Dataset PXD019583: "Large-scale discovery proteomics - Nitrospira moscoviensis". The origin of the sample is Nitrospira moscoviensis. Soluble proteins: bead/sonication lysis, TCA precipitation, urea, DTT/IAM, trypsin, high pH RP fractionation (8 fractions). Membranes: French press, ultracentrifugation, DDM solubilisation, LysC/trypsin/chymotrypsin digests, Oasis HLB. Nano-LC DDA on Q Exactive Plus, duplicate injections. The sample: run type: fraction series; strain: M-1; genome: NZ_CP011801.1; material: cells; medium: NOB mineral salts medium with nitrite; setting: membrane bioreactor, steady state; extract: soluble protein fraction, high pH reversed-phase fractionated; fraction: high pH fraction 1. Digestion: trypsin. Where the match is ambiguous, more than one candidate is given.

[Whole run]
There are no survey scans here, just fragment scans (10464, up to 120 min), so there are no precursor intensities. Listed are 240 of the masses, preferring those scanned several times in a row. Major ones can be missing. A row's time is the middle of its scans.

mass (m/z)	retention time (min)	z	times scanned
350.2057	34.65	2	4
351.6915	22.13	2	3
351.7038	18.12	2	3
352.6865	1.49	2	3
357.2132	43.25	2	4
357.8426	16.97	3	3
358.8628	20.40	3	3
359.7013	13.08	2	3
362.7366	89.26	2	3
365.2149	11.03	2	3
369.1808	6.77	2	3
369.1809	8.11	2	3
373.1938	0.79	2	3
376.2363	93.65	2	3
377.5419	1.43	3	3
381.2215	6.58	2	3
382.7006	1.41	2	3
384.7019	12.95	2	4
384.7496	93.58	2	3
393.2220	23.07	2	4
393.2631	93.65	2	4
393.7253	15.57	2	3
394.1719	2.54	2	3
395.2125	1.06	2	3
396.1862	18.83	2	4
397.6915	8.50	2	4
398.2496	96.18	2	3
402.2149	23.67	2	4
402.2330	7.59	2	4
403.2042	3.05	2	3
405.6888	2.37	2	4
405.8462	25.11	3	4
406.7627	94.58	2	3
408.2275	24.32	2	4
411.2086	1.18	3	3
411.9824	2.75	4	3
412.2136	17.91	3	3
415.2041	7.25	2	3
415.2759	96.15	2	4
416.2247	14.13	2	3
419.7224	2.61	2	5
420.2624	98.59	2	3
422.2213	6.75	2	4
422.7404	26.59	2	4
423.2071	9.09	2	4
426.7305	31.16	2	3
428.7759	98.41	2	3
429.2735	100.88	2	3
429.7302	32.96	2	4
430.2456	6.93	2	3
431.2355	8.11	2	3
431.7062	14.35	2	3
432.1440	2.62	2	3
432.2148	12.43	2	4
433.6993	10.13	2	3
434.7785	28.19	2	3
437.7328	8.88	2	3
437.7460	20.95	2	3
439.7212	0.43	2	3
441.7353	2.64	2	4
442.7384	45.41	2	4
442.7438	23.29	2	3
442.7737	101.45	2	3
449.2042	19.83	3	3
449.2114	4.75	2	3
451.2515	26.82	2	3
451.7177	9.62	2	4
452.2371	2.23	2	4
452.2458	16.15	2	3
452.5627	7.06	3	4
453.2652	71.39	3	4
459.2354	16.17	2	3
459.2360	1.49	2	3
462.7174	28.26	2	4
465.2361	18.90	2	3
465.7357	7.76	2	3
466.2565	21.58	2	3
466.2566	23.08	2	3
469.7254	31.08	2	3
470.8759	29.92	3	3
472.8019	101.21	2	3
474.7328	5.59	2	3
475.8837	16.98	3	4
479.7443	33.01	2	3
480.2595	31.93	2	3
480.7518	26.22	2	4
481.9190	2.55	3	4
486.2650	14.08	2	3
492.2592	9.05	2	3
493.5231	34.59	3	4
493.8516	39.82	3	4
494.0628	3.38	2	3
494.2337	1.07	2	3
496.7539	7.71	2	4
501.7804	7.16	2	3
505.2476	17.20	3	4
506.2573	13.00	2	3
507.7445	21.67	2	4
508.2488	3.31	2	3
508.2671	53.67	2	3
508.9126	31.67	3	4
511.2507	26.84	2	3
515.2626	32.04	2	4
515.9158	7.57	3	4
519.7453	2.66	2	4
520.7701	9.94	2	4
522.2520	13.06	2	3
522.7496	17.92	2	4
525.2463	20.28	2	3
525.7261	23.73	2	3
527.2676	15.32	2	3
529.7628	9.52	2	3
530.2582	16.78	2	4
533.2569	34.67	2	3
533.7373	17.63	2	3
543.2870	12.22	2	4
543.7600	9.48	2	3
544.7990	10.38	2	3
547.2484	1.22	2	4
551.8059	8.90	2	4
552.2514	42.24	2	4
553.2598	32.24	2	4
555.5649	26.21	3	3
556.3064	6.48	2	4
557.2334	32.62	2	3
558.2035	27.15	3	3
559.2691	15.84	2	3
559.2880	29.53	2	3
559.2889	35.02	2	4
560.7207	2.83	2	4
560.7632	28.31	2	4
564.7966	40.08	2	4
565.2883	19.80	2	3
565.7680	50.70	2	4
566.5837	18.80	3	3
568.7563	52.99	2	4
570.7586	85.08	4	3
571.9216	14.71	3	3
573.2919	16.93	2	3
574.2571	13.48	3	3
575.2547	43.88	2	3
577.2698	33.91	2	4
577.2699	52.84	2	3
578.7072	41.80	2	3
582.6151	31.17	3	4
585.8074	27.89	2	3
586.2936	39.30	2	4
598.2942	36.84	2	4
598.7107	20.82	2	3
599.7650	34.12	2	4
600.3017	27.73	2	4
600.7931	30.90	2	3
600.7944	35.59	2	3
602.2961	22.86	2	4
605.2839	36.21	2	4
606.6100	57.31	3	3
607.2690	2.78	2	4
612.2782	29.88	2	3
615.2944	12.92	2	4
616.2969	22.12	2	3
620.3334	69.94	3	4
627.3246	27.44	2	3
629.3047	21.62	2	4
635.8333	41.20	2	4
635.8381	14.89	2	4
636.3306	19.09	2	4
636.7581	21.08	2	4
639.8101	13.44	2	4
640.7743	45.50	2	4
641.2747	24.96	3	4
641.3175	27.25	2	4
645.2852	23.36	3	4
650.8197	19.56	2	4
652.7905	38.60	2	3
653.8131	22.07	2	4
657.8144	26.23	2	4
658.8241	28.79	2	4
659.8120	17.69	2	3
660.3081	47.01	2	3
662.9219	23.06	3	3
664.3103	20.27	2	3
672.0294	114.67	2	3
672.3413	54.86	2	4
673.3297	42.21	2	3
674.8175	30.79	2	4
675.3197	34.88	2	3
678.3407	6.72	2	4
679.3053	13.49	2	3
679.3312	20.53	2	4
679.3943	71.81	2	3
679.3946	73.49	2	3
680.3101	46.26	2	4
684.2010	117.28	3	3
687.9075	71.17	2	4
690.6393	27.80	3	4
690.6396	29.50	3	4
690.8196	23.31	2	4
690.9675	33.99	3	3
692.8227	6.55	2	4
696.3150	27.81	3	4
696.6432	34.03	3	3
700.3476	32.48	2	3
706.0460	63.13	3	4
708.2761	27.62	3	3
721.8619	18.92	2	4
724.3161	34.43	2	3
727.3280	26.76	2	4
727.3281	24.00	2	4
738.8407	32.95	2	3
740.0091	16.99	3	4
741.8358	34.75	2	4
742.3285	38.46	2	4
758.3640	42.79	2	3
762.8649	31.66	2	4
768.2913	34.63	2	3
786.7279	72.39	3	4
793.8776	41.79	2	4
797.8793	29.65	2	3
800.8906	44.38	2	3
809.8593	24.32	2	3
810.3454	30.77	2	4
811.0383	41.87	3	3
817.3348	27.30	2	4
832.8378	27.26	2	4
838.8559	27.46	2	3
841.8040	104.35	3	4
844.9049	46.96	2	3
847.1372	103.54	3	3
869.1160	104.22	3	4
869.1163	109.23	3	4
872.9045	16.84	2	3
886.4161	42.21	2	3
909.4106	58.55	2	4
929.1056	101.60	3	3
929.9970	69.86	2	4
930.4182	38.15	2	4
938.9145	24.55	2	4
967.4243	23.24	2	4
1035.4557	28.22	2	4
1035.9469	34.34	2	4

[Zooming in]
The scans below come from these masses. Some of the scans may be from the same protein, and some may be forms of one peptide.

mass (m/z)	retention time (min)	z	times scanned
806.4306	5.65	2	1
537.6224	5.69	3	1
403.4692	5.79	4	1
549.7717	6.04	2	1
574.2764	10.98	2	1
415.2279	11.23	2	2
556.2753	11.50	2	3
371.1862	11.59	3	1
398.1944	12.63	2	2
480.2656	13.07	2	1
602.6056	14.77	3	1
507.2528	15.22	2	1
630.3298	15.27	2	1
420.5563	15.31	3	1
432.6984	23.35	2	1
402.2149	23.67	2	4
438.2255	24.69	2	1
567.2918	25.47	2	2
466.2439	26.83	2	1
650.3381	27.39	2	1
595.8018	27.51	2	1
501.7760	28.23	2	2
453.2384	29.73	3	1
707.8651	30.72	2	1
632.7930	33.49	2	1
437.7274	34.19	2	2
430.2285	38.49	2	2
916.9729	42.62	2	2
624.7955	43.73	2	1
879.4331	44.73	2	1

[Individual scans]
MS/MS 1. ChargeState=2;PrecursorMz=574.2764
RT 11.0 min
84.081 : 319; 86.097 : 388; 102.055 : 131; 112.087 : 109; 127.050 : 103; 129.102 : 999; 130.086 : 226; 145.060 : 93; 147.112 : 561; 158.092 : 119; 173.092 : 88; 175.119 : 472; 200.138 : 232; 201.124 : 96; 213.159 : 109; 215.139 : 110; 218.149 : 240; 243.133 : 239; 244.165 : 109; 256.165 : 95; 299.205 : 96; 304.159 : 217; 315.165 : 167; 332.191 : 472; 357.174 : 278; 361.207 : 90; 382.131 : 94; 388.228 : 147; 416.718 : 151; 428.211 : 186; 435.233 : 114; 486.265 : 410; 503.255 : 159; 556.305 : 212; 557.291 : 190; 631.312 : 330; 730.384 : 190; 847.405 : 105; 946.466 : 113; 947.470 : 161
Top hit: GSGTNVQDVNR as its M+1 isotope [0.98]
Source protein: Signal recognition particle protein (ffh, A0A0K2GG99)
Fragment assignments:
  112.087 imm R-NH3
  127.050 b(2)-H2O
  145.060 b(2)
  158.092 y(1)-NH3
  175.119 y(1)
  388.228 y(3)
  503.255 y(4)
  631.312 y(5)
  730.384 y(6)

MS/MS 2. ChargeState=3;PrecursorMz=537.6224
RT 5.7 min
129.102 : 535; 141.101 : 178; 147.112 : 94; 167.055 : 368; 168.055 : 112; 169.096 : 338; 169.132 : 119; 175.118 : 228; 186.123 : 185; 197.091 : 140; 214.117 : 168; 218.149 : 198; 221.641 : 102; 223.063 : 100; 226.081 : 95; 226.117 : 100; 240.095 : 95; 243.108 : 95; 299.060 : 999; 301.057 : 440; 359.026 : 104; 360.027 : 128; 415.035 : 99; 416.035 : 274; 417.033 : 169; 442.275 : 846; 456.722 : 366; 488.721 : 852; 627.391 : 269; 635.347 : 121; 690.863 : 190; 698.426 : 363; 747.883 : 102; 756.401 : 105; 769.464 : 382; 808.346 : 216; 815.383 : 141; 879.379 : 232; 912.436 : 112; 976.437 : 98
Top hit: VNQEENKAAGKPAVR [0.99]
Source protein: ATP synthase subunit beta (atpD, A0A0K2G7Z8)
Fragment assignments:
  175.118 y(1)
  186.123 a(2)
  197.091 b(2)-NH3
  214.117 b(2)
  221.641 y(4)^2
  442.275 y(4)
  627.391 y(6)
  635.347 y(12)^2
  690.863 y(13)-NH3^2
  698.426 y(7)
  747.883 y(14)-NH3^2
  756.401 y(14)^2
  769.464 y(8)

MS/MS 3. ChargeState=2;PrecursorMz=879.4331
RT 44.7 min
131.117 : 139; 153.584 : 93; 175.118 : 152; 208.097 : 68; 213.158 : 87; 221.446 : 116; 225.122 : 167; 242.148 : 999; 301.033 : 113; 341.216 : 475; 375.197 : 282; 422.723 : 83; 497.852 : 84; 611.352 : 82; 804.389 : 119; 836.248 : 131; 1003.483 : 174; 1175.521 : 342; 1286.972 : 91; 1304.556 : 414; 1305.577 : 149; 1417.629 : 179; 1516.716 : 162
Top hit: IQVIEGDQATVNDAER [0.99]
Source protein: Hydrogenase nickel incorporation protein (hypB, A0A088ND36)
Fragment assignments:
  175.118 y(1)
  213.158 int. VI
  225.122 b(2)-NH3
  242.148 b(2)
  341.216 b(3)
  375.197 y(3)
  804.389 y(7)
  1003.483 y(9)
  1175.521 y(11)
  1304.556 y(12)
  1417.629 y(13)
  1516.716 y(14)

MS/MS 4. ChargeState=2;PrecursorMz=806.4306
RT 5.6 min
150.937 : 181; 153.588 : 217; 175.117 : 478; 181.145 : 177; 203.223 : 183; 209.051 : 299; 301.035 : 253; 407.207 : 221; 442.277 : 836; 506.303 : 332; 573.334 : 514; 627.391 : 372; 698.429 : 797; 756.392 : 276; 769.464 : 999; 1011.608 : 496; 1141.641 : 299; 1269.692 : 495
Top hit: VNQEENKAAGKPAVR as its M+1 isotope [0.99]
Source protein: ATP synthase subunit beta (atpD, A0A0K2G7Z8)
Fragment assignments:
  175.117 y(1)
  442.277 y(4)
  506.303 y(10)^2
  627.391 y(6)
  698.429 y(7)
  756.392 y(14)^2
  769.464 y(8)
  1011.608 y(10)
  1269.692 y(12)

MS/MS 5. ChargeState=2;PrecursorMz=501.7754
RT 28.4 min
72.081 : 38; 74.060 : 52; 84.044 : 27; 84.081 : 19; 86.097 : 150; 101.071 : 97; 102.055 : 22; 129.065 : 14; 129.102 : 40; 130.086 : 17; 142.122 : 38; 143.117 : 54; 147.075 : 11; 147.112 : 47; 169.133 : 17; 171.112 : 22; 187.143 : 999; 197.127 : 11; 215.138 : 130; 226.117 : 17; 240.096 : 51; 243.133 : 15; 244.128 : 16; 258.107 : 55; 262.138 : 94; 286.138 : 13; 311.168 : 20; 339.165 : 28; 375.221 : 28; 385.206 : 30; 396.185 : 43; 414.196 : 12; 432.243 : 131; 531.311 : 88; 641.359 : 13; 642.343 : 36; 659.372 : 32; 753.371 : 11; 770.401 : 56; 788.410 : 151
Top hit: TIEQVGLDK [0.99]
Source protein: Bacterioferritin (bfrA, A0A0K2G9N6)
Fragment assignments:
  72.081 imm V
  74.060 a(1)
  84.044 imm E-H2O
  84.081 imm K-NH3
  86.097 imm L/I
  101.071 imm Q
  102.055 imm E
  129.102 y(1)-H2O
  130.086 y(1)-NH3
  143.117 int. GL-CO
  147.112 y(1)
  171.112 int. GL
  187.143 a(2)
  197.127 b(2)-H2O
  215.138 b(2)
  240.096 int. EQ-H2O
  243.133 int. IE
  244.128 y(2)-H2O
  258.107 int. EQ
  262.138 y(2)
  286.138 int. GLD
  375.221 y(3)
  385.206 int. VGLD
  414.196 int. EQVG
  432.243 y(4)
  531.311 y(5)
  641.359 y(6)-H2O
  642.343 y(6)-NH3
  659.372 y(6)
  770.401 y(7)-H2O
  788.410 y(7)

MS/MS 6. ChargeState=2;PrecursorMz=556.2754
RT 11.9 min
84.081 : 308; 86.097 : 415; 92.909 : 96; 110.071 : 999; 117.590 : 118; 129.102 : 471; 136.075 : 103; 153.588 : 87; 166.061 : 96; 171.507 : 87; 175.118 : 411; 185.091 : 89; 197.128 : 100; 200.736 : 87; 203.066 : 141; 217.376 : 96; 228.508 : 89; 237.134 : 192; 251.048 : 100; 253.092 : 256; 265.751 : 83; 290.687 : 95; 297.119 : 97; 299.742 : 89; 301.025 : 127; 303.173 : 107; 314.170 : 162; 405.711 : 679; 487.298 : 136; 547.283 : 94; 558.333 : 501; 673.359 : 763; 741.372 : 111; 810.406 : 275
Top hit: SDVHDAALQR [0.99]
Source protein: Uncharacterized protein (NITMOv2_2378, A0A0K2GCW5)
Fragment assignments:
  86.097 imm L/I
  110.071 imm H
  175.118 y(1)
  203.066 b(2)
  237.134 int. VH
  253.092 int. HD
  303.173 y(2)
  405.711 y(7)^2
  487.298 y(4)
  547.283 precursor-H2O^2
  558.333 y(5)
  673.359 y(6)
  810.406 y(7)

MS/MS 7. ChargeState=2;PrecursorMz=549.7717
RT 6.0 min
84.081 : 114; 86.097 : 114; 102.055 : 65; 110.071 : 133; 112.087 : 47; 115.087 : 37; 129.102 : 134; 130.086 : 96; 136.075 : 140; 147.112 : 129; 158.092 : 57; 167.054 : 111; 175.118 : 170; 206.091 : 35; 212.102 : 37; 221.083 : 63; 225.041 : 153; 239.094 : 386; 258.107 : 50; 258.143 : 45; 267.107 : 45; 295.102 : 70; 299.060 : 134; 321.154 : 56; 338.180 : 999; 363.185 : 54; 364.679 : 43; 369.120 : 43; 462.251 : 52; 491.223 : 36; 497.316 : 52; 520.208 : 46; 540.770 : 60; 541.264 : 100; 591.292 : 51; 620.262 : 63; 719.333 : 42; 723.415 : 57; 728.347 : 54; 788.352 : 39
Top hit: QEIHEVSEK [0.99]
Source protein: Uncharacterized protein (NITMOv2_4420, A0A0K2GIM0)
Fragment assignments:
  84.081 imm K-NH3
  86.097 imm L/I
  102.055 imm E
  110.071 imm H
  129.102 y(1)-H2O
  130.086 y(1)-NH3
  147.112 y(1)
  258.107 b(2)
  258.143 y(2)-H2O
  363.185 y(3)
  364.679 y(6)^2
  462.251 y(4)
  491.223 b(4)-NH3
  540.770 precursor-H2O^2
  541.264 precursor-NH3^2
  591.292 y(5)
  620.262 b(5)-NH3
  719.333 b(6)-NH3
  728.347 y(6)

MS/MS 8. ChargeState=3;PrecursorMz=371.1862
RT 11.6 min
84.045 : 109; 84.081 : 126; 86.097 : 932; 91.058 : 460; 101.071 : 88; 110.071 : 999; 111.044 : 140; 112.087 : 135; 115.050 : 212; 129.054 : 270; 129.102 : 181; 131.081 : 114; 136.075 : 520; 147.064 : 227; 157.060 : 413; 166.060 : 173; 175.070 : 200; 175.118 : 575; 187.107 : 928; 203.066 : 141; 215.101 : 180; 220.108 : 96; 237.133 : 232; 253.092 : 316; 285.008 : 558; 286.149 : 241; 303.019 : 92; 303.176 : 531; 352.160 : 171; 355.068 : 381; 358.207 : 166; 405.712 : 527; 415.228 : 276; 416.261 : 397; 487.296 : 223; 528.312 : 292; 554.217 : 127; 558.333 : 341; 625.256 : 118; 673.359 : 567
The same neutral mass as scan 6, in a different charge state and at about the same time. The peaks in common include scan 6's b(2), y(1), y(2), y(4), y(5), y(6) and y(7)^2.
Top hit: SDVHDAALQR [0.99]
Source protein: Uncharacterized protein (NITMOv2_2378, A0A0K2GCW5)
Fragment assignments:
  84.045 imm Q-NH3
  86.097 imm L/I
  101.071 imm Q
  110.071 imm H
  112.087 imm R-NH3
  175.070 a(2)
  175.118 y(1)
  187.107 int. DV-CO
  203.066 b(2)
  215.101 int. DV
  237.133 int. VH
  253.092 int. HD
  286.149 y(2)-NH3
  303.176 y(2)
  352.160 int. DVH
  405.712 y(7)^2
  416.261 y(3)
  487.296 y(4)
  554.217 b(5)
  558.333 y(5)
  625.256 b(6)
  673.359 y(6)

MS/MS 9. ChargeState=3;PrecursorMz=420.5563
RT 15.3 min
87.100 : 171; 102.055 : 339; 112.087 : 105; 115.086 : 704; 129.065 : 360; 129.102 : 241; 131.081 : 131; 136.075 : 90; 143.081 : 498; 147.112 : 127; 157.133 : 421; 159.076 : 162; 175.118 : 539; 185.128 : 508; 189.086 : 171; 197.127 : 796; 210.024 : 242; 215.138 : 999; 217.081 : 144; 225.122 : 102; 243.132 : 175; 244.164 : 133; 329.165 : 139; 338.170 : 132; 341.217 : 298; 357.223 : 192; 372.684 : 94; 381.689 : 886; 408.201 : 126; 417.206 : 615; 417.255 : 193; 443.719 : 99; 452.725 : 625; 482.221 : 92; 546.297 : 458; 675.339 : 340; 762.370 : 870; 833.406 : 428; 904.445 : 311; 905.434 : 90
Top hit: EIIAASEENKR [0.99]
Source protein: Uncharacterized protein (NITMOv2_4420, A0A0K2GIM0)
Fragment assignments:
  102.055 a(1)
  112.087 imm R-NH3
  115.086 int. AA-CO
  131.081 int. AS-CO
  143.081 int. AA
  157.133 int. IA-CO
  159.076 int. AS
  175.118 y(1)
  185.128 int. IA
  189.086 int. SE-CO
  215.138 a(2)
  217.081 int. SE
  225.122 b(2)-H2O
  243.132 b(2)
  329.165 y(5)-H2O^2
  338.170 y(5)^2
  372.684 y(6)-H2O^2
  381.689 y(6)^2
  408.201 y(7)-H2O^2
  417.206 y(7)^2
  417.255 y(3)
  443.719 y(8)-H2O^2
  452.725 y(8)^2
  546.297 y(4)
  675.339 y(5)
  762.370 y(6)
  833.406 y(7)
  904.445 y(8)

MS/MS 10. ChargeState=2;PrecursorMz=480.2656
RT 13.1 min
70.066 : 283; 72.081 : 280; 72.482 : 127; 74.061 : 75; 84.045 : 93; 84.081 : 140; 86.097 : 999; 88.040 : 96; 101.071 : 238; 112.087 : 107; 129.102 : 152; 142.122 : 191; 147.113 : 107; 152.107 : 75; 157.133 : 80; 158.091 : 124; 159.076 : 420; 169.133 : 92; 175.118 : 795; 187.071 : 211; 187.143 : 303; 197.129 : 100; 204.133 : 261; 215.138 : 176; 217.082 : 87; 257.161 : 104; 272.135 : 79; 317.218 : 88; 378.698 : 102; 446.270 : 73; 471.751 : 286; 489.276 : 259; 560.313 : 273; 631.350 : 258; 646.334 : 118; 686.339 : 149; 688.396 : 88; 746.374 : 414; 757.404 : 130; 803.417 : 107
Top hit: RDLETAVR [0.99]
Source protein: Nitrogen regulatory protein PII (glnB, A0A0K2G9Q0)
Fragment assignments:
  72.081 imm V
  74.061 imm T
  84.045 imm E-H2O
  86.097 imm L/I
  88.040 imm D
  112.087 imm R-NH3
  158.091 y(1)-NH3
  175.118 y(1)
  257.161 y(2)-NH3
  272.135 b(2)
  446.270 y(4)
  471.751 precursor-NH3^2
  686.339 b(6)
  688.396 y(6)
  803.417 y(7)

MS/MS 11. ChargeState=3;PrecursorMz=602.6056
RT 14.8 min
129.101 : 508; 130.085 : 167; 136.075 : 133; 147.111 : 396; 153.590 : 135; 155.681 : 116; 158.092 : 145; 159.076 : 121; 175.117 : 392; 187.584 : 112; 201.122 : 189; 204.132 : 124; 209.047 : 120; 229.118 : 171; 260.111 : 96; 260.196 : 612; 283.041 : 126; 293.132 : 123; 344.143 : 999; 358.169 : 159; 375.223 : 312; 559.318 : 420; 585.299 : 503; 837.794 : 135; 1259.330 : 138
Top hit: no reliable match

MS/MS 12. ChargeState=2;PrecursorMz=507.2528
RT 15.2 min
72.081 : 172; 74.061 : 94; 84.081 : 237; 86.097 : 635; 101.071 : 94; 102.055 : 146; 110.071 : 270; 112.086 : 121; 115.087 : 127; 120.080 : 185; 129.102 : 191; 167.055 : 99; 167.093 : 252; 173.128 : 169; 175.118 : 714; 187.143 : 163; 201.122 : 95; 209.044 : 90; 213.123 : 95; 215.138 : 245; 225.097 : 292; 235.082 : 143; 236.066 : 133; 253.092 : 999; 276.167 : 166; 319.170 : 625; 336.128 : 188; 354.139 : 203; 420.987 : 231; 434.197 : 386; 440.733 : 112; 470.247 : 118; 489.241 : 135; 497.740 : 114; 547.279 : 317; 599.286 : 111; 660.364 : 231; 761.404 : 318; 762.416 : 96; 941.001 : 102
Top hit: DHTIIN(deam)GSR [0.99]
Source protein: Signal recognition particle protein (ffh, A0A0K2GG99)
Fragment assignments:
  74.061 imm T
  86.097 imm L/I
  110.071 imm H
  112.086 imm R-NH3
  175.118 y(1)
  187.143 int. TI-CO
  215.138 int. TI
  225.097 a(2)
  235.082 b(2)-H2O
  253.092 b(2)
  319.170 y(3)
  336.128 b(3)-H2O
  354.139 b(3)
  434.197 y(4)
  440.733 y(8)-H2O^2
  547.279 y(5)
  660.364 y(6)
  761.404 y(7)

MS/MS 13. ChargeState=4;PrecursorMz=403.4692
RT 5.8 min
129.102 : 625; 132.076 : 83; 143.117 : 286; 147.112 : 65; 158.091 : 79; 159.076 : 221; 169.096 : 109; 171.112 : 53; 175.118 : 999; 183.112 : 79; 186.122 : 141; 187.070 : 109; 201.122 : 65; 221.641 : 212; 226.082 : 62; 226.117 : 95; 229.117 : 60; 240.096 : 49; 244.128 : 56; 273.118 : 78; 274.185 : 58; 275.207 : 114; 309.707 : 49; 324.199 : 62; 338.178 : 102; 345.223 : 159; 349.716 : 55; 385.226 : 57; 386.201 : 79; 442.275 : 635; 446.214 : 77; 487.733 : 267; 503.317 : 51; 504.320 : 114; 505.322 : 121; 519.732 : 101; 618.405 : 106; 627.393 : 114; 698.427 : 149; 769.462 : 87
Same neutral mass as scan 2, at another charge and at about the same time. The peaks in common include scan 2's y(1), y(4), y(4)^2, y(6), y(7) and y(8).
Top hit: VNQEENKAAGKPAVR [0.99]
Source protein: ATP synthase subunit beta (atpD, A0A0K2G7Z8)
Fragment assignments:
  143.117 int. AV-CO
  158.091 y(1)-NH3
  169.096 int. PA
  171.112 int. AV
  175.118 y(1)
  186.122 a(2)
  221.641 y(4)^2
  274.185 y(2)
  345.223 y(3)
  349.716 y(7)^2
  442.275 y(4)
  627.393 y(6)
  698.427 y(7)
  769.462 y(8)

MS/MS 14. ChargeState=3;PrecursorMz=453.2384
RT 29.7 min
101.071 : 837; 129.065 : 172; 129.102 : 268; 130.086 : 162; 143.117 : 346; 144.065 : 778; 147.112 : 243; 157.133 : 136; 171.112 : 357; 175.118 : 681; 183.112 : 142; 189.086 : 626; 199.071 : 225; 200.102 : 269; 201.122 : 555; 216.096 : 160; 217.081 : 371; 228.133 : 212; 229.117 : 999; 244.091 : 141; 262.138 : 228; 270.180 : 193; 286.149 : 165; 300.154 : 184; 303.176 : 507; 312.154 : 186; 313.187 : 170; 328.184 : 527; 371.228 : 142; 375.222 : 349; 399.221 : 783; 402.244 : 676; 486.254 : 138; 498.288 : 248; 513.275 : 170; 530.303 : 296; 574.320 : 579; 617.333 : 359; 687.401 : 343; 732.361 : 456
Top hit: VEVAVQDSQVQR [0.99]
Source protein: Nitrogen regulatory protein PII (glnB, A0A0K2G9Q0)
Fragment assignments:
  101.071 imm Q
  143.117 int. VA-CO
  171.112 int. VA
  175.118 y(1)
  201.122 a(2)
  216.096 int. SQ
  228.133 int. VQ
  229.117 b(2)
  244.091 int. QD
  270.180 int. VAV
  286.149 y(2)-NH3
  300.154 int. EVA
  303.176 y(2)
  328.184 b(3)
  371.228 a(4)
  399.221 b(4)
  402.244 y(3)
  498.288 b(5)
  513.275 y(4)-NH3
  530.303 y(4)
  617.333 y(5)
  732.361 y(6)

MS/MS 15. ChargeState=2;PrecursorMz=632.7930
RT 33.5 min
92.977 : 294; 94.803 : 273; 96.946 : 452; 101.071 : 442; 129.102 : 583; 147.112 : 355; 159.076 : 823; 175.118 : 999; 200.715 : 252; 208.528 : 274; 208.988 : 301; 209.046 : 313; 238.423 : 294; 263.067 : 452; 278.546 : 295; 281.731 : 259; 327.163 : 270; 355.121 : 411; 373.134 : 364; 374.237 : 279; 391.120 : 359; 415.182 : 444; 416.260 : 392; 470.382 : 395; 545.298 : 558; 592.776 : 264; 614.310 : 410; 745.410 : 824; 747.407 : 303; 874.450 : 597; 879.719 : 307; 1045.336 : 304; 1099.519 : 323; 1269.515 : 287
Top hit: M(ox)DQESLEQIR [0.99]
Source protein: Uncharacterized protein (NITMOv2_4420, A0A0K2GIM0)
Fragment assignments:
  101.071 imm Q
  175.118 y(1)
  263.067 b(2)
  355.121 int. DQE-H2O
  373.134 int. DQE
  391.120 b(3)
  416.260 y(3)
  545.298 y(4)
  745.410 y(6)
  874.450 y(7)
  1099.519 y(9)-H2O

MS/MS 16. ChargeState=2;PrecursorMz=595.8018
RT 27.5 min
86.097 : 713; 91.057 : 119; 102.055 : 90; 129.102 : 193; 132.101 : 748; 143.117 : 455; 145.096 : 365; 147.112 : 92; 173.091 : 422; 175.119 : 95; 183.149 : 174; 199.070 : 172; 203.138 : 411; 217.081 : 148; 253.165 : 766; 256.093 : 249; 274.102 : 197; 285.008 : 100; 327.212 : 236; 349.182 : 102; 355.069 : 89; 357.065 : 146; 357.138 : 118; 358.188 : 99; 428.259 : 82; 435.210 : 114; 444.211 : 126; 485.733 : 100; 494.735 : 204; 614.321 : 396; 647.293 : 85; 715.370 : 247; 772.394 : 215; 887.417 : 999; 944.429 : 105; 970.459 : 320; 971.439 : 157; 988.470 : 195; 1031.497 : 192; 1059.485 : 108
Top hit: (cam)-IRTGETGDTAL [0.70]
Source protein: Nitrogen regulatory protein PII (glnB, A0A0K2G9Q0), if the peptide is right
Fragment assignments:
  86.097 imm L/I
  102.055 imm E
  132.101 y(1)
  143.117 a(1)
  145.096 int. TA-CO
  173.091 int. TA
  199.070 int. DT-H2O
  203.138 y(2)
  217.081 int. DT
  256.093 int. TGD-H2O
  274.102 int. TGD
  327.212 b(2)
  349.182 b(6)-H2O^2
  358.188 b(6)^2
  428.259 b(3)
  435.210 b(8)-H2O^2
  444.211 b(8)^2
  485.733 b(9)-H2O^2
  494.735 b(9)^2
  614.321 b(5)
  715.370 b(6)
  772.394 b(7)
  887.417 b(8)
  970.459 b(9)-H2O
  971.439 b(9)-NH3
  988.470 b(9)

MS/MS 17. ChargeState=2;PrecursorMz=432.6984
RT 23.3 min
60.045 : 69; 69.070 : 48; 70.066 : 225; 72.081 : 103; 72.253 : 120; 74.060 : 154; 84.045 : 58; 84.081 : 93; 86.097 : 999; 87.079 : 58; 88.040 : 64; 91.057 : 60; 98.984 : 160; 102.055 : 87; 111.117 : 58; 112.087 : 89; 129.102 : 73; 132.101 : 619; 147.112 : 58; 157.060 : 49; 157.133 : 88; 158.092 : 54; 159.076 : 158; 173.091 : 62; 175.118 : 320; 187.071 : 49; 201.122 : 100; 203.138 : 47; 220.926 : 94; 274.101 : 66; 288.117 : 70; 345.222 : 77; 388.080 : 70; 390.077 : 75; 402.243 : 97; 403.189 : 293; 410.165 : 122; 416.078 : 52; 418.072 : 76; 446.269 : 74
Top hit: TGETGDTAL [0.95]
Source protein: Nitrogen regulatory protein PII (glnB, A0A0K2G9Q0)
Fragment assignments:
  74.060 a(1)
  84.045 imm E-H2O
  86.097 imm L/I
  88.040 imm D
  102.055 imm E
  132.101 y(1)
  159.076 b(2)
  203.138 y(2)
  274.101 int. TGD
  288.117 b(3)

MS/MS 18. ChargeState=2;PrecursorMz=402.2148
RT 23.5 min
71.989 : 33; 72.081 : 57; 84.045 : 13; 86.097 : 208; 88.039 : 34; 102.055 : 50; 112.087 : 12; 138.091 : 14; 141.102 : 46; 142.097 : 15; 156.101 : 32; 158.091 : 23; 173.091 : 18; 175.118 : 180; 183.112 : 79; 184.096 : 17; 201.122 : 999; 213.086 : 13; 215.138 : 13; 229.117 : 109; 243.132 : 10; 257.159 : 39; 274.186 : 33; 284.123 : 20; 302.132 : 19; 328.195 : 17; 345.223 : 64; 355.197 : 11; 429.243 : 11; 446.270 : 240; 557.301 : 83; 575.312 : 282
Top hit: DLETAVR [0.99]
Source protein: Nitrogen regulatory protein PII (glnB, A0A0K2G9Q0)
Fragment assignments:
  72.081 imm V
  84.045 imm E-H2O
  86.097 imm L/I
  88.039 a(1)
  102.055 imm E
  112.087 imm R-NH3
  158.091 y(1)-NH3
  173.091 int. TA
  175.118 y(1)
  201.122 a(2)
  215.138 int. LE-CO
  229.117 b(2)
  243.132 int. LE
  257.159 y(2)-NH3
  274.186 y(2)
  284.123 int. ETA-H2O
  302.132 int. ETA
  328.195 y(3)-NH3
  345.223 y(3)
  429.243 y(4)-NH3
  446.270 y(4)
  557.301 y(5)-H2O
  575.312 y(5)

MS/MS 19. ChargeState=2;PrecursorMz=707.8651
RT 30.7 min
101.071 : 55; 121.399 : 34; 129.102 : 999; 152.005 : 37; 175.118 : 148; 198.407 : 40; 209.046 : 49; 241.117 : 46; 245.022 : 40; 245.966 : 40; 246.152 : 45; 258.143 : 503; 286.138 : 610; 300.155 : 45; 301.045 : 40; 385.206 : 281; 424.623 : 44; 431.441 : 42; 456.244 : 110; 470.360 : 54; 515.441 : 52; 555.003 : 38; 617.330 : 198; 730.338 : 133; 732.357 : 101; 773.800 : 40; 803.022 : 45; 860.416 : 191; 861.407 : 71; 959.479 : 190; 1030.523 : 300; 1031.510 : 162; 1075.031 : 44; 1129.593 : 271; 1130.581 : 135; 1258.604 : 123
Top hit: (cam)-VEVAVQDSQVQR [0.50]; or VE(cam)VAVQDSQVQR [0.20]
Too few site-determining ions to place the modification firmly.
Source protein: Nitrogen regulatory protein PII (glnB, A0A0K2G9Q0), if the peptide is right
Fragment assignments under the best match:
  101.071 imm Q
  129.102 a(1)
  175.118 y(1)
  258.143 a(2)
  286.138 b(2)
  300.155 int. EVA
  385.206 b(3)
  456.244 b(4)
  617.330 y(5)
  732.357 y(6)
  860.416 y(7)
  959.479 y(8)
  1030.523 y(9)
  1129.593 y(10)

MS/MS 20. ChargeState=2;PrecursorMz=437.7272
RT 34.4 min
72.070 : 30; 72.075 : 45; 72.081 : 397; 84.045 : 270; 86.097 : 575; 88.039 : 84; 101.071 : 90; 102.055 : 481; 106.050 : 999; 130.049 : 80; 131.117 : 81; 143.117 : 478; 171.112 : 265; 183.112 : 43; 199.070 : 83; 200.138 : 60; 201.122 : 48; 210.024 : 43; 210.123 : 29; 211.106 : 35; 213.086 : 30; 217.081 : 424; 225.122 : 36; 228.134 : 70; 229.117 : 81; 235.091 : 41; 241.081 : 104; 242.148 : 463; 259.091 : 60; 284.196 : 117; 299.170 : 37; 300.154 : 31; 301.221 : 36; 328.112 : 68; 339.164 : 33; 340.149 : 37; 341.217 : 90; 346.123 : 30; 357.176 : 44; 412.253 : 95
Top hit: AVIQVEES [0.95]
Source protein: Large ribosomal subunit protein bL32 (rpmF, A0A0K2G7Z2)
Fragment assignments:
  72.081 imm V
  84.045 imm E-H2O
  86.097 imm L/I
  88.039 y(1)-H2O
  101.071 imm Q
  102.055 imm E
  106.050 y(1)
  143.117 a(2)
  171.112 b(2)
  200.138 int. QV-CO
  201.122 int. VE-CO
  211.106 int. VE-H2O
  217.081 y(2)-H2O
  228.134 int. QV
  229.117 int. VE
  235.091 y(2)
  241.081 int. EE-H2O
  242.148 int. IQ
  259.091 int. EE
  284.196 b(3)
  339.164 int. QVE-H2O
  341.217 int. VIQ
  346.123 y(3)-H2O
  357.176 int. QVE
  412.253 b(4)

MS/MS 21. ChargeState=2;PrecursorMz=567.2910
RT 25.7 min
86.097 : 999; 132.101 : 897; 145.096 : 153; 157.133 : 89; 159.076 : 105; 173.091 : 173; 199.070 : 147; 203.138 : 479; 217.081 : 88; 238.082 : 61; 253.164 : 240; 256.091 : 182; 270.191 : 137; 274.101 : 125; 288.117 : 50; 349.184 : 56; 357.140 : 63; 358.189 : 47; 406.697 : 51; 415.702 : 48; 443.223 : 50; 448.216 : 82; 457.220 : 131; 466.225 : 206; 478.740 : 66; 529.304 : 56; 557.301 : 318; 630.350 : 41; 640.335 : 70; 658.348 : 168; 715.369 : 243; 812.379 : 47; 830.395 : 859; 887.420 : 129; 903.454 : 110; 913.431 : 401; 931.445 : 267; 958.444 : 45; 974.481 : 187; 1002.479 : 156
Against scan 17, the neutral mass is about 269.19 Da heavier. Shared peaks include scan 17's y(1) and y(2). Moved by the same mass: scan 17's b(3) to 557.301 (b(5) here).
Top hit: IRTGETGDTAL [0.99]
Source protein: Nitrogen regulatory protein PII (glnB, A0A0K2G9Q0)
Fragment assignments:
  86.097 imm L/I
  132.101 y(1)
  145.096 int. TA-CO
  159.076 int. TG
  173.091 int. TA
  199.070 int. DT-H2O
  203.138 y(2)
  217.081 int. DT
  253.164 b(2)-NH3
  256.091 int. TGD-H2O
  270.191 b(2)
  274.101 int. TGD
  288.117 int. TGE
  349.184 b(7)-H2O^2
  358.189 b(7)^2
  406.697 b(8)-H2O^2
  415.702 b(8)^2
  457.220 b(9)-H2O^2
  466.225 b(9)^2
  529.304 a(5)
  557.301 b(5)
  630.350 a(6)
  640.335 b(6)-H2O
  658.348 b(6)
  715.369 b(7)
  812.379 b(8)-H2O
  830.395 b(8)
  903.454 a(9)
  913.431 b(9)-H2O
  931.445 b(9)
  974.481 a(10)
  1002.479 b(10)

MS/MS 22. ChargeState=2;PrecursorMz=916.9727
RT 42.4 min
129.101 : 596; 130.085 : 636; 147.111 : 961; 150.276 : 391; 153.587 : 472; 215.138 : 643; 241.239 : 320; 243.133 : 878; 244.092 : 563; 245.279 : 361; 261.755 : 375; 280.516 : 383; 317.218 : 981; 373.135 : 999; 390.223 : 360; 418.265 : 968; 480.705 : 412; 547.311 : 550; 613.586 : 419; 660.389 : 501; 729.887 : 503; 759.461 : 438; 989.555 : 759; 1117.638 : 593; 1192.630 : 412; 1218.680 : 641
Top hit: LEDQETKTEVLETGIK [0.99]
Source protein: ATP synthase subunit beta (atpD, A0A0K2G7Z8)
Fragment assignments:
  129.101 y(1)-H2O
  130.085 y(1)-NH3
  147.111 y(1)
  215.138 a(2)
  243.133 b(2)
  244.092 int. DQ
  317.218 y(3)
  373.135 int. EDQ
  418.265 y(4)
  547.311 y(5)
  660.389 y(6)
  729.887 y(13)-NH3^2
  759.461 y(7)
  989.555 y(9)
  1117.638 y(10)
  1218.680 y(11)

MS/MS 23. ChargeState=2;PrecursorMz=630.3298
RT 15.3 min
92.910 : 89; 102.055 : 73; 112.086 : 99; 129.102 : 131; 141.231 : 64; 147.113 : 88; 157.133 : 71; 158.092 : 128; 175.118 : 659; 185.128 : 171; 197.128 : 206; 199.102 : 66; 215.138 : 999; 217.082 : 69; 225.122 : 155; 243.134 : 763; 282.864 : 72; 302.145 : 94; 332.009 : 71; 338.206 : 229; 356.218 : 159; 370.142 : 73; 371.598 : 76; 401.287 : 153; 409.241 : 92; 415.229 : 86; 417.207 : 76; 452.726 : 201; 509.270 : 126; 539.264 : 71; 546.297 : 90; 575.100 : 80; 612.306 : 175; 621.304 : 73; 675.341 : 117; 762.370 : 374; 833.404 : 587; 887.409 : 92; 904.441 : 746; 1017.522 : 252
Same neutral mass as scan 9, at another charge and at about the same time. Shared peaks include that scan's y(1), y(4), y(5), y(6), y(7), y(7)^2, y(8) and y(8)^2.
Top hit: EIIAASEENKR [0.99]
Source protein: Uncharacterized protein (NITMOv2_4420, A0A0K2GIM0)
Fragment assignments:
  102.055 a(1)
  112.086 imm R-NH3
  157.133 int. IA-CO
  158.092 y(1)-NH3
  175.118 y(1)
  185.128 int. IA
  215.138 a(2)
  217.082 int. SE
  225.122 b(2)-H2O
  243.134 b(2)
  338.206 b(3)-H2O
  356.218 b(3)
  409.241 b(4)-H2O
  417.207 y(7)^2
  452.726 y(8)^2
  509.270 y(9)^2
  546.297 y(4)
  675.341 y(5)
  762.370 y(6)
  833.404 y(7)
  887.409 y(8)-NH3
  904.441 y(8)
  1017.522 y(9)

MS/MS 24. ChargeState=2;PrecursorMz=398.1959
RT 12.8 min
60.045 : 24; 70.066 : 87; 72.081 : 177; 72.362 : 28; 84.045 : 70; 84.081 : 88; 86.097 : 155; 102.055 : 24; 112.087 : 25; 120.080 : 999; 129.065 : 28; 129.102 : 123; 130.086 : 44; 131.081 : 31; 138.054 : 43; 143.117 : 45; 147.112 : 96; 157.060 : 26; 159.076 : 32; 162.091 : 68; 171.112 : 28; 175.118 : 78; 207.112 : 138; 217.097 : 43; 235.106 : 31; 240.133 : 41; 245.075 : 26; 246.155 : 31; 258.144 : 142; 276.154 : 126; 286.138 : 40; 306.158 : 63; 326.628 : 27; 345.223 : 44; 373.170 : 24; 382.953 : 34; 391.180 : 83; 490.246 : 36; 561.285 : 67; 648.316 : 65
Top hit: FSAVDEK [0.99]
Source protein: ADP/GDP-polyphosphate phosphotransferase (NITMOv2_3951, A0A0K2GHC4)
Fragment assignments:
  60.045 imm S
  72.081 imm V
  84.045 imm E-H2O
  84.081 imm K-NH3
  102.055 imm E
  120.080 imm F
  129.102 y(1)-H2O
  130.086 y(1)-NH3
  131.081 int. SA-CO
  143.117 int. AV-CO
  147.112 y(1)
  159.076 int. SA
  171.112 int. AV
  207.112 a(2)
  217.097 b(2)-H2O
  235.106 b(2)
  245.075 int. DE
  258.144 y(2)-H2O
  276.154 y(2)
  286.138 int. AVD
  373.170 y(3)-H2O
  391.180 y(3)
  490.246 y(4)
  561.285 y(5)
  648.316 y(6)

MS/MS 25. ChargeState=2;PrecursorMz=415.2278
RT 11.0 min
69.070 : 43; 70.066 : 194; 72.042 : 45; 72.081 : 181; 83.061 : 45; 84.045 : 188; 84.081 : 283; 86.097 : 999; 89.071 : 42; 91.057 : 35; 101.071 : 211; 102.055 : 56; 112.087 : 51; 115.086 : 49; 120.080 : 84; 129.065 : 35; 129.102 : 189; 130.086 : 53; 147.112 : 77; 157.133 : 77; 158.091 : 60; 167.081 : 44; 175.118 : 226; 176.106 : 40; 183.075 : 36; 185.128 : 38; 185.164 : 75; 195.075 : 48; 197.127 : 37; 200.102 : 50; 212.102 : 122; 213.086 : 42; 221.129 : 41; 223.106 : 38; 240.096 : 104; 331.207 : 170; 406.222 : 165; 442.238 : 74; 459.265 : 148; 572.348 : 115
Top hit: QEIQGVR [0.98]
Source protein: Uncharacterized protein (NITMOv2_4420, A0A0K2GIM0)
Fragment assignments:
  72.081 imm V
  84.045 imm E-H2O
  86.097 imm L/I
  101.071 a(1)
  102.055 imm E
  112.087 imm R-NH3
  158.091 y(1)-NH3
  175.118 y(1)
  240.096 b(2)-H2O
  331.207 y(3)
  406.222 precursor-H2O^2
  442.238 y(4)-NH3
  459.265 y(4)
  572.348 y(5)

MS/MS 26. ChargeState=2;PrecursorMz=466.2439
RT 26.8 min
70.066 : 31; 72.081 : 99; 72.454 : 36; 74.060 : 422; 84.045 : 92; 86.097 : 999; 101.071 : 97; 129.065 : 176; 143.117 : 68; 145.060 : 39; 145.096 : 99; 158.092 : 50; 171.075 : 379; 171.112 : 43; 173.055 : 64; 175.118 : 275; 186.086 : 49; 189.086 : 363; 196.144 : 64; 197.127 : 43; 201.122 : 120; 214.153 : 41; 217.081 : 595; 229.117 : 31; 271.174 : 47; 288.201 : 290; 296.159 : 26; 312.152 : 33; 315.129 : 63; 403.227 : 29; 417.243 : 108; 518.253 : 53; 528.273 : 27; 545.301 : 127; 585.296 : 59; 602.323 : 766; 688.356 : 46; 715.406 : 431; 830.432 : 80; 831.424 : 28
Top hit: TDLGQEIR [0.99]
Source protein: Uncharacterized protein (NITMOv2_4420, A0A0K2GIM0)
Fragment assignments:
  74.060 a(1)
  84.045 imm E-H2O
  86.097 imm L/I
  101.071 imm Q
  143.117 int. LG-CO
  158.092 y(1)-NH3
  171.112 int. LG
  175.118 y(1)
  186.086 int. GQ
  189.086 a(2)
  201.122 int. DL-CO
  217.081 b(2)
  229.117 int. DL
  271.174 y(2)-NH3
  288.201 y(2)
  312.152 b(3)-H2O
  315.129 int. GQE
  417.243 y(3)
  528.273 y(4)-NH3
  545.301 y(4)
  585.296 y(5)-NH3
  602.323 y(5)
  715.406 y(6)
  830.432 y(7)

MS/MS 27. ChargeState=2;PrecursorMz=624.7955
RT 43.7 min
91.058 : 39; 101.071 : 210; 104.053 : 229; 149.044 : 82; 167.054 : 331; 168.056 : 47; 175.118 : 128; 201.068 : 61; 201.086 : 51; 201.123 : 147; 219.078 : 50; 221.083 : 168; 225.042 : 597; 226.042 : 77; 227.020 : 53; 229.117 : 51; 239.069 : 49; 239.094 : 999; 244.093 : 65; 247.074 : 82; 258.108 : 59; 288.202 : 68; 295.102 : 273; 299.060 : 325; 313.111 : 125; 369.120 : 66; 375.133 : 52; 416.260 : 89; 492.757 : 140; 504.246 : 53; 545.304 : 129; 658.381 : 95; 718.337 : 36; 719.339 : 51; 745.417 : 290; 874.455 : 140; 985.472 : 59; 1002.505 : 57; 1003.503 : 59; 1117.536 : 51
Against scan 15, the neutral mass is about 16.00 Da lighter. Shared peaks include that scan's y(1), y(3), y(4), y(6) and y(7). Moved by the same mass: that scan's b(2) to 247.074, b(3) to 375.133.
Top hit: MDQESLEQIR [0.99]
Source protein: Uncharacterized protein (NITMOv2_4420, A0A0K2GIM0)
Fragment assignments:
  101.071 imm Q
  104.053 imm M
  175.118 y(1)
  219.078 a(2)
  247.074 b(2)
  288.202 y(2)
  375.133 b(3)
  416.260 y(3)
  492.757 y(8)-H2O^2
  545.304 y(4)
  658.381 y(5)
  745.417 y(6)
  874.455 y(7)
  1002.505 y(8)
  1003.503 y(8) iso1
  1117.536 y(9)

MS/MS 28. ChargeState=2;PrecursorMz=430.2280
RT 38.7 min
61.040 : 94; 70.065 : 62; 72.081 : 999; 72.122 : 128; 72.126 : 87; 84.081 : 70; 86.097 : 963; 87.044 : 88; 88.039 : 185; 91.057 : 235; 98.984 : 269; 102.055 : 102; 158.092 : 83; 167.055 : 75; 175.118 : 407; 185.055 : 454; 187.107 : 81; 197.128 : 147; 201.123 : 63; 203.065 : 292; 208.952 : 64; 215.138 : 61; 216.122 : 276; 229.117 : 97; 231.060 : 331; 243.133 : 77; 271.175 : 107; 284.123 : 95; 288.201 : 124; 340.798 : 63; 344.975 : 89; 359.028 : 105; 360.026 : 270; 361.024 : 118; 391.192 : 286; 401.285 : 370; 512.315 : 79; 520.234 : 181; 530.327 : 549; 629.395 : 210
Top hit: DDVELLR [0.99]
Source protein: Bacterioferritin (bfrA, A0A0K2G9N6)
Fragment assignments:
  72.081 imm V
  86.097 imm L/I
  88.039 a(1)
  102.055 imm E
  158.092 y(1)-NH3
  175.118 y(1)
  201.123 int. VE-CO
  203.065 a(2)
  215.138 int. EL-CO
  229.117 int. VE
  231.060 b(2)
  243.133 int. EL
  271.175 y(2)-NH3
  288.201 y(2)
  401.285 y(3)
  512.315 y(4)-H2O
  530.327 y(4)
  629.395 y(5)

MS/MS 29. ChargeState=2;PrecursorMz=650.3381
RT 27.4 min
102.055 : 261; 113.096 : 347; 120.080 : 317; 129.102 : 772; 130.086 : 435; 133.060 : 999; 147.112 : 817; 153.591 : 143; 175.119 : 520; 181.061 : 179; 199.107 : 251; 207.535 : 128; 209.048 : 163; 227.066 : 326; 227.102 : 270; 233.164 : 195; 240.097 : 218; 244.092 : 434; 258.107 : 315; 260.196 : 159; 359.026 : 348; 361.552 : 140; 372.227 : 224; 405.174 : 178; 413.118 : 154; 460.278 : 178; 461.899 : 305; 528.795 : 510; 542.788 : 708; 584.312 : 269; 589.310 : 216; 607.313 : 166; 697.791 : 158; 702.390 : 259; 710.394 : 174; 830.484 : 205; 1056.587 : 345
Top hit: DQPEKLELAEK [0.90]
Source protein: Putative General secretion pathway protein D (NITMOv2_3369, A0A0K2GFN2)
Fragment assignments:
  102.055 imm E
  129.102 y(1)-H2O
  130.086 y(1)-NH3
  147.112 y(1)
  227.066 b(2)-NH3
  244.092 b(2)
  460.278 y(4)
  528.795 y(9)^2
  584.312 y(10)-NH3^2
  589.310 y(5)
  702.390 y(6)
  830.484 y(7)
  1056.587 y(9)

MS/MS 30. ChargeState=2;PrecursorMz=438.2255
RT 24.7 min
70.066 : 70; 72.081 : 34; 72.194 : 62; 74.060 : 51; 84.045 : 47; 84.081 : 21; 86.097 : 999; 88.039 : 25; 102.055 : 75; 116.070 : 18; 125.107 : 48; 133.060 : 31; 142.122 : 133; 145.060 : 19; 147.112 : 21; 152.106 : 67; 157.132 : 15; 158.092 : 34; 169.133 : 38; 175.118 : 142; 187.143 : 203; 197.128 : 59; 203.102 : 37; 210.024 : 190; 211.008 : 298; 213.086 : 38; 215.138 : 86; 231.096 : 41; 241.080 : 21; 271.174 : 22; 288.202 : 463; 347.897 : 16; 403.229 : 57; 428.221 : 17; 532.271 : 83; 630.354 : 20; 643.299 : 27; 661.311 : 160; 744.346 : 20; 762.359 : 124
Top hit: LTEEDLR [0.98]
Source protein: ADP/GDP-polyphosphate phosphotransferase (NITMOv2_3951, A0A0K2GHC4)
Fragment assignments:
  74.060 imm T
  84.045 imm E-H2O
  86.097 imm L/I
  88.039 imm D
  102.055 imm E
  158.092 y(1)-NH3
  175.118 y(1)
  187.143 a(2)
  197.128 b(2)-H2O
  203.102 int. TE-CO
  213.086 int. TE-H2O
  215.138 b(2)
  231.096 int. TE
  271.174 y(2)-NH3
  288.202 y(2)
  403.229 y(3)
  532.271 y(4)
  643.299 y(5)-H2O
  661.311 y(5)
  744.346 y(6)-H2O
  762.359 y(6)

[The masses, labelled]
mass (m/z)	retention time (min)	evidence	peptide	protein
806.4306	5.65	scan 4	VNQEENKAAGKPAVR as its M+1 isotope	atpD
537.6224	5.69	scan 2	VNQEENKAAGKPAVR	atpD
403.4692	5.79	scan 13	VNQEENKAAGKPAVR	atpD
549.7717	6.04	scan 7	QEIHEVSEK	Uncharacterized protein (A0A0K2GIM0)
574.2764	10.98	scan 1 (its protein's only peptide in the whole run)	GSGTNVQDVNR as its M+1 isotope	ffh (rests on one peptide)
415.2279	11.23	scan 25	QEIQGVR	Uncharacterized protein (A0A0K2GIM0)
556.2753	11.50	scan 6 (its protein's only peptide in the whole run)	SDVHDAALQR	Uncharacterized protein (A0A0K2GCW5) (rests on one peptide)
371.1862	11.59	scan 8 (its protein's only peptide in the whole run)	SDVHDAALQR	Uncharacterized protein (A0A0K2GCW5) (rests on one peptide)
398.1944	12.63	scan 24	FSAVDEK	ADP/GDP-polyphosphate phosphotransferase (A0A0K2GHC4)
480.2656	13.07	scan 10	RDLETAVR	glnB
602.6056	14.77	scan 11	no label	-
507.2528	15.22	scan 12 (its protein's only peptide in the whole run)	DHTIIN(deam)GSR	ffh (rests on one peptide)
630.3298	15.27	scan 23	EIIAASEENKR	Uncharacterized protein (A0A0K2GIM0)
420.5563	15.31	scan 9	EIIAASEENKR	Uncharacterized protein (A0A0K2GIM0)
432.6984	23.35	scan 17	TGETGDTAL	glnB
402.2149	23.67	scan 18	DLETAVR	glnB
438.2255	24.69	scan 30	LTEEDLR	ADP/GDP-polyphosphate phosphotransferase (A0A0K2GHC4)
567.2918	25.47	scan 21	IRTGETGDTAL	glnB
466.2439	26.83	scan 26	TDLGQEIR	Uncharacterized protein (A0A0K2GIM0)
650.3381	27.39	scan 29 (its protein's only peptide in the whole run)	DQPEKLELAEK	Putative General secretion pathway protein D (A0A0K2GFN2) (rests on one peptide)
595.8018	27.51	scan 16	(cam)-IRTGETGDTAL (uncertain)	glnB, if the peptide is right
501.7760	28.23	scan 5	TIEQVGLDK	bfrA
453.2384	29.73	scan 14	VEVAVQDSQVQR	glnB
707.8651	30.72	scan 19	(cam)-VEVAVQDSQVQR (only a guess)	glnB, if the peptide is right
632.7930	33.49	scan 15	M(ox)DQESLEQIR	Uncharacterized protein (A0A0K2GIM0)
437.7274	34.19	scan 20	AVIQVEES	rpmF
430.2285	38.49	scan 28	DDVELLR	bfrA
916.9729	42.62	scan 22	LEDQETKTEVLETGIK	atpD
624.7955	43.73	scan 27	MDQESLEQIR	Uncharacterized protein (A0A0K2GIM0)
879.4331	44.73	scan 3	IQVIEGDQATVNDAER	hypB

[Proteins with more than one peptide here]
- Scans 1 and 12: 2 peptides of Signal recognition particle protein (ffh, A0A0K2GG99). These scans cover residues 392-400 and 407-417 of its 448 residues.
- Scans 2, 4, 13 and 22: 2 peptides of ATP synthase subunit beta (atpD, A0A0K2G7Z8). These scans cover residues 32-46 and 125-140 of its 480 residues.
- Scans 5 and 28: 2 peptides of Bacterioferritin (bfrA, A0A0K2G9N6). These scans cover residues 96-102 and 140-148 of its 156 residues.
- Scans 7, 9, 15, 23, 25, 26 and 27: 5 peptides of Uncharacterized protein (NITMOv2_4420, A0A0K2GIM0). These scans cover residues 1-10, 62-69, 88-94, 177-187 and 212-220 of its 250 residues.
- Scans 10, 14, 17, 18 and 21: 5 peptides of Nitrogen regulatory protein PII (glnB, A0A0K2G9Q0). These scans cover residues 61-72 and 94-112 of its 112 residues. Scans 16 and 19 may belong here too.
- Scans 24 and 30: 2 peptides of ADP/GDP-polyphosphate phosphotransferase (NITMOv2_3951, A0A0K2GHC4). These scans cover residues 58-64 and 251-257 of its 337 residues.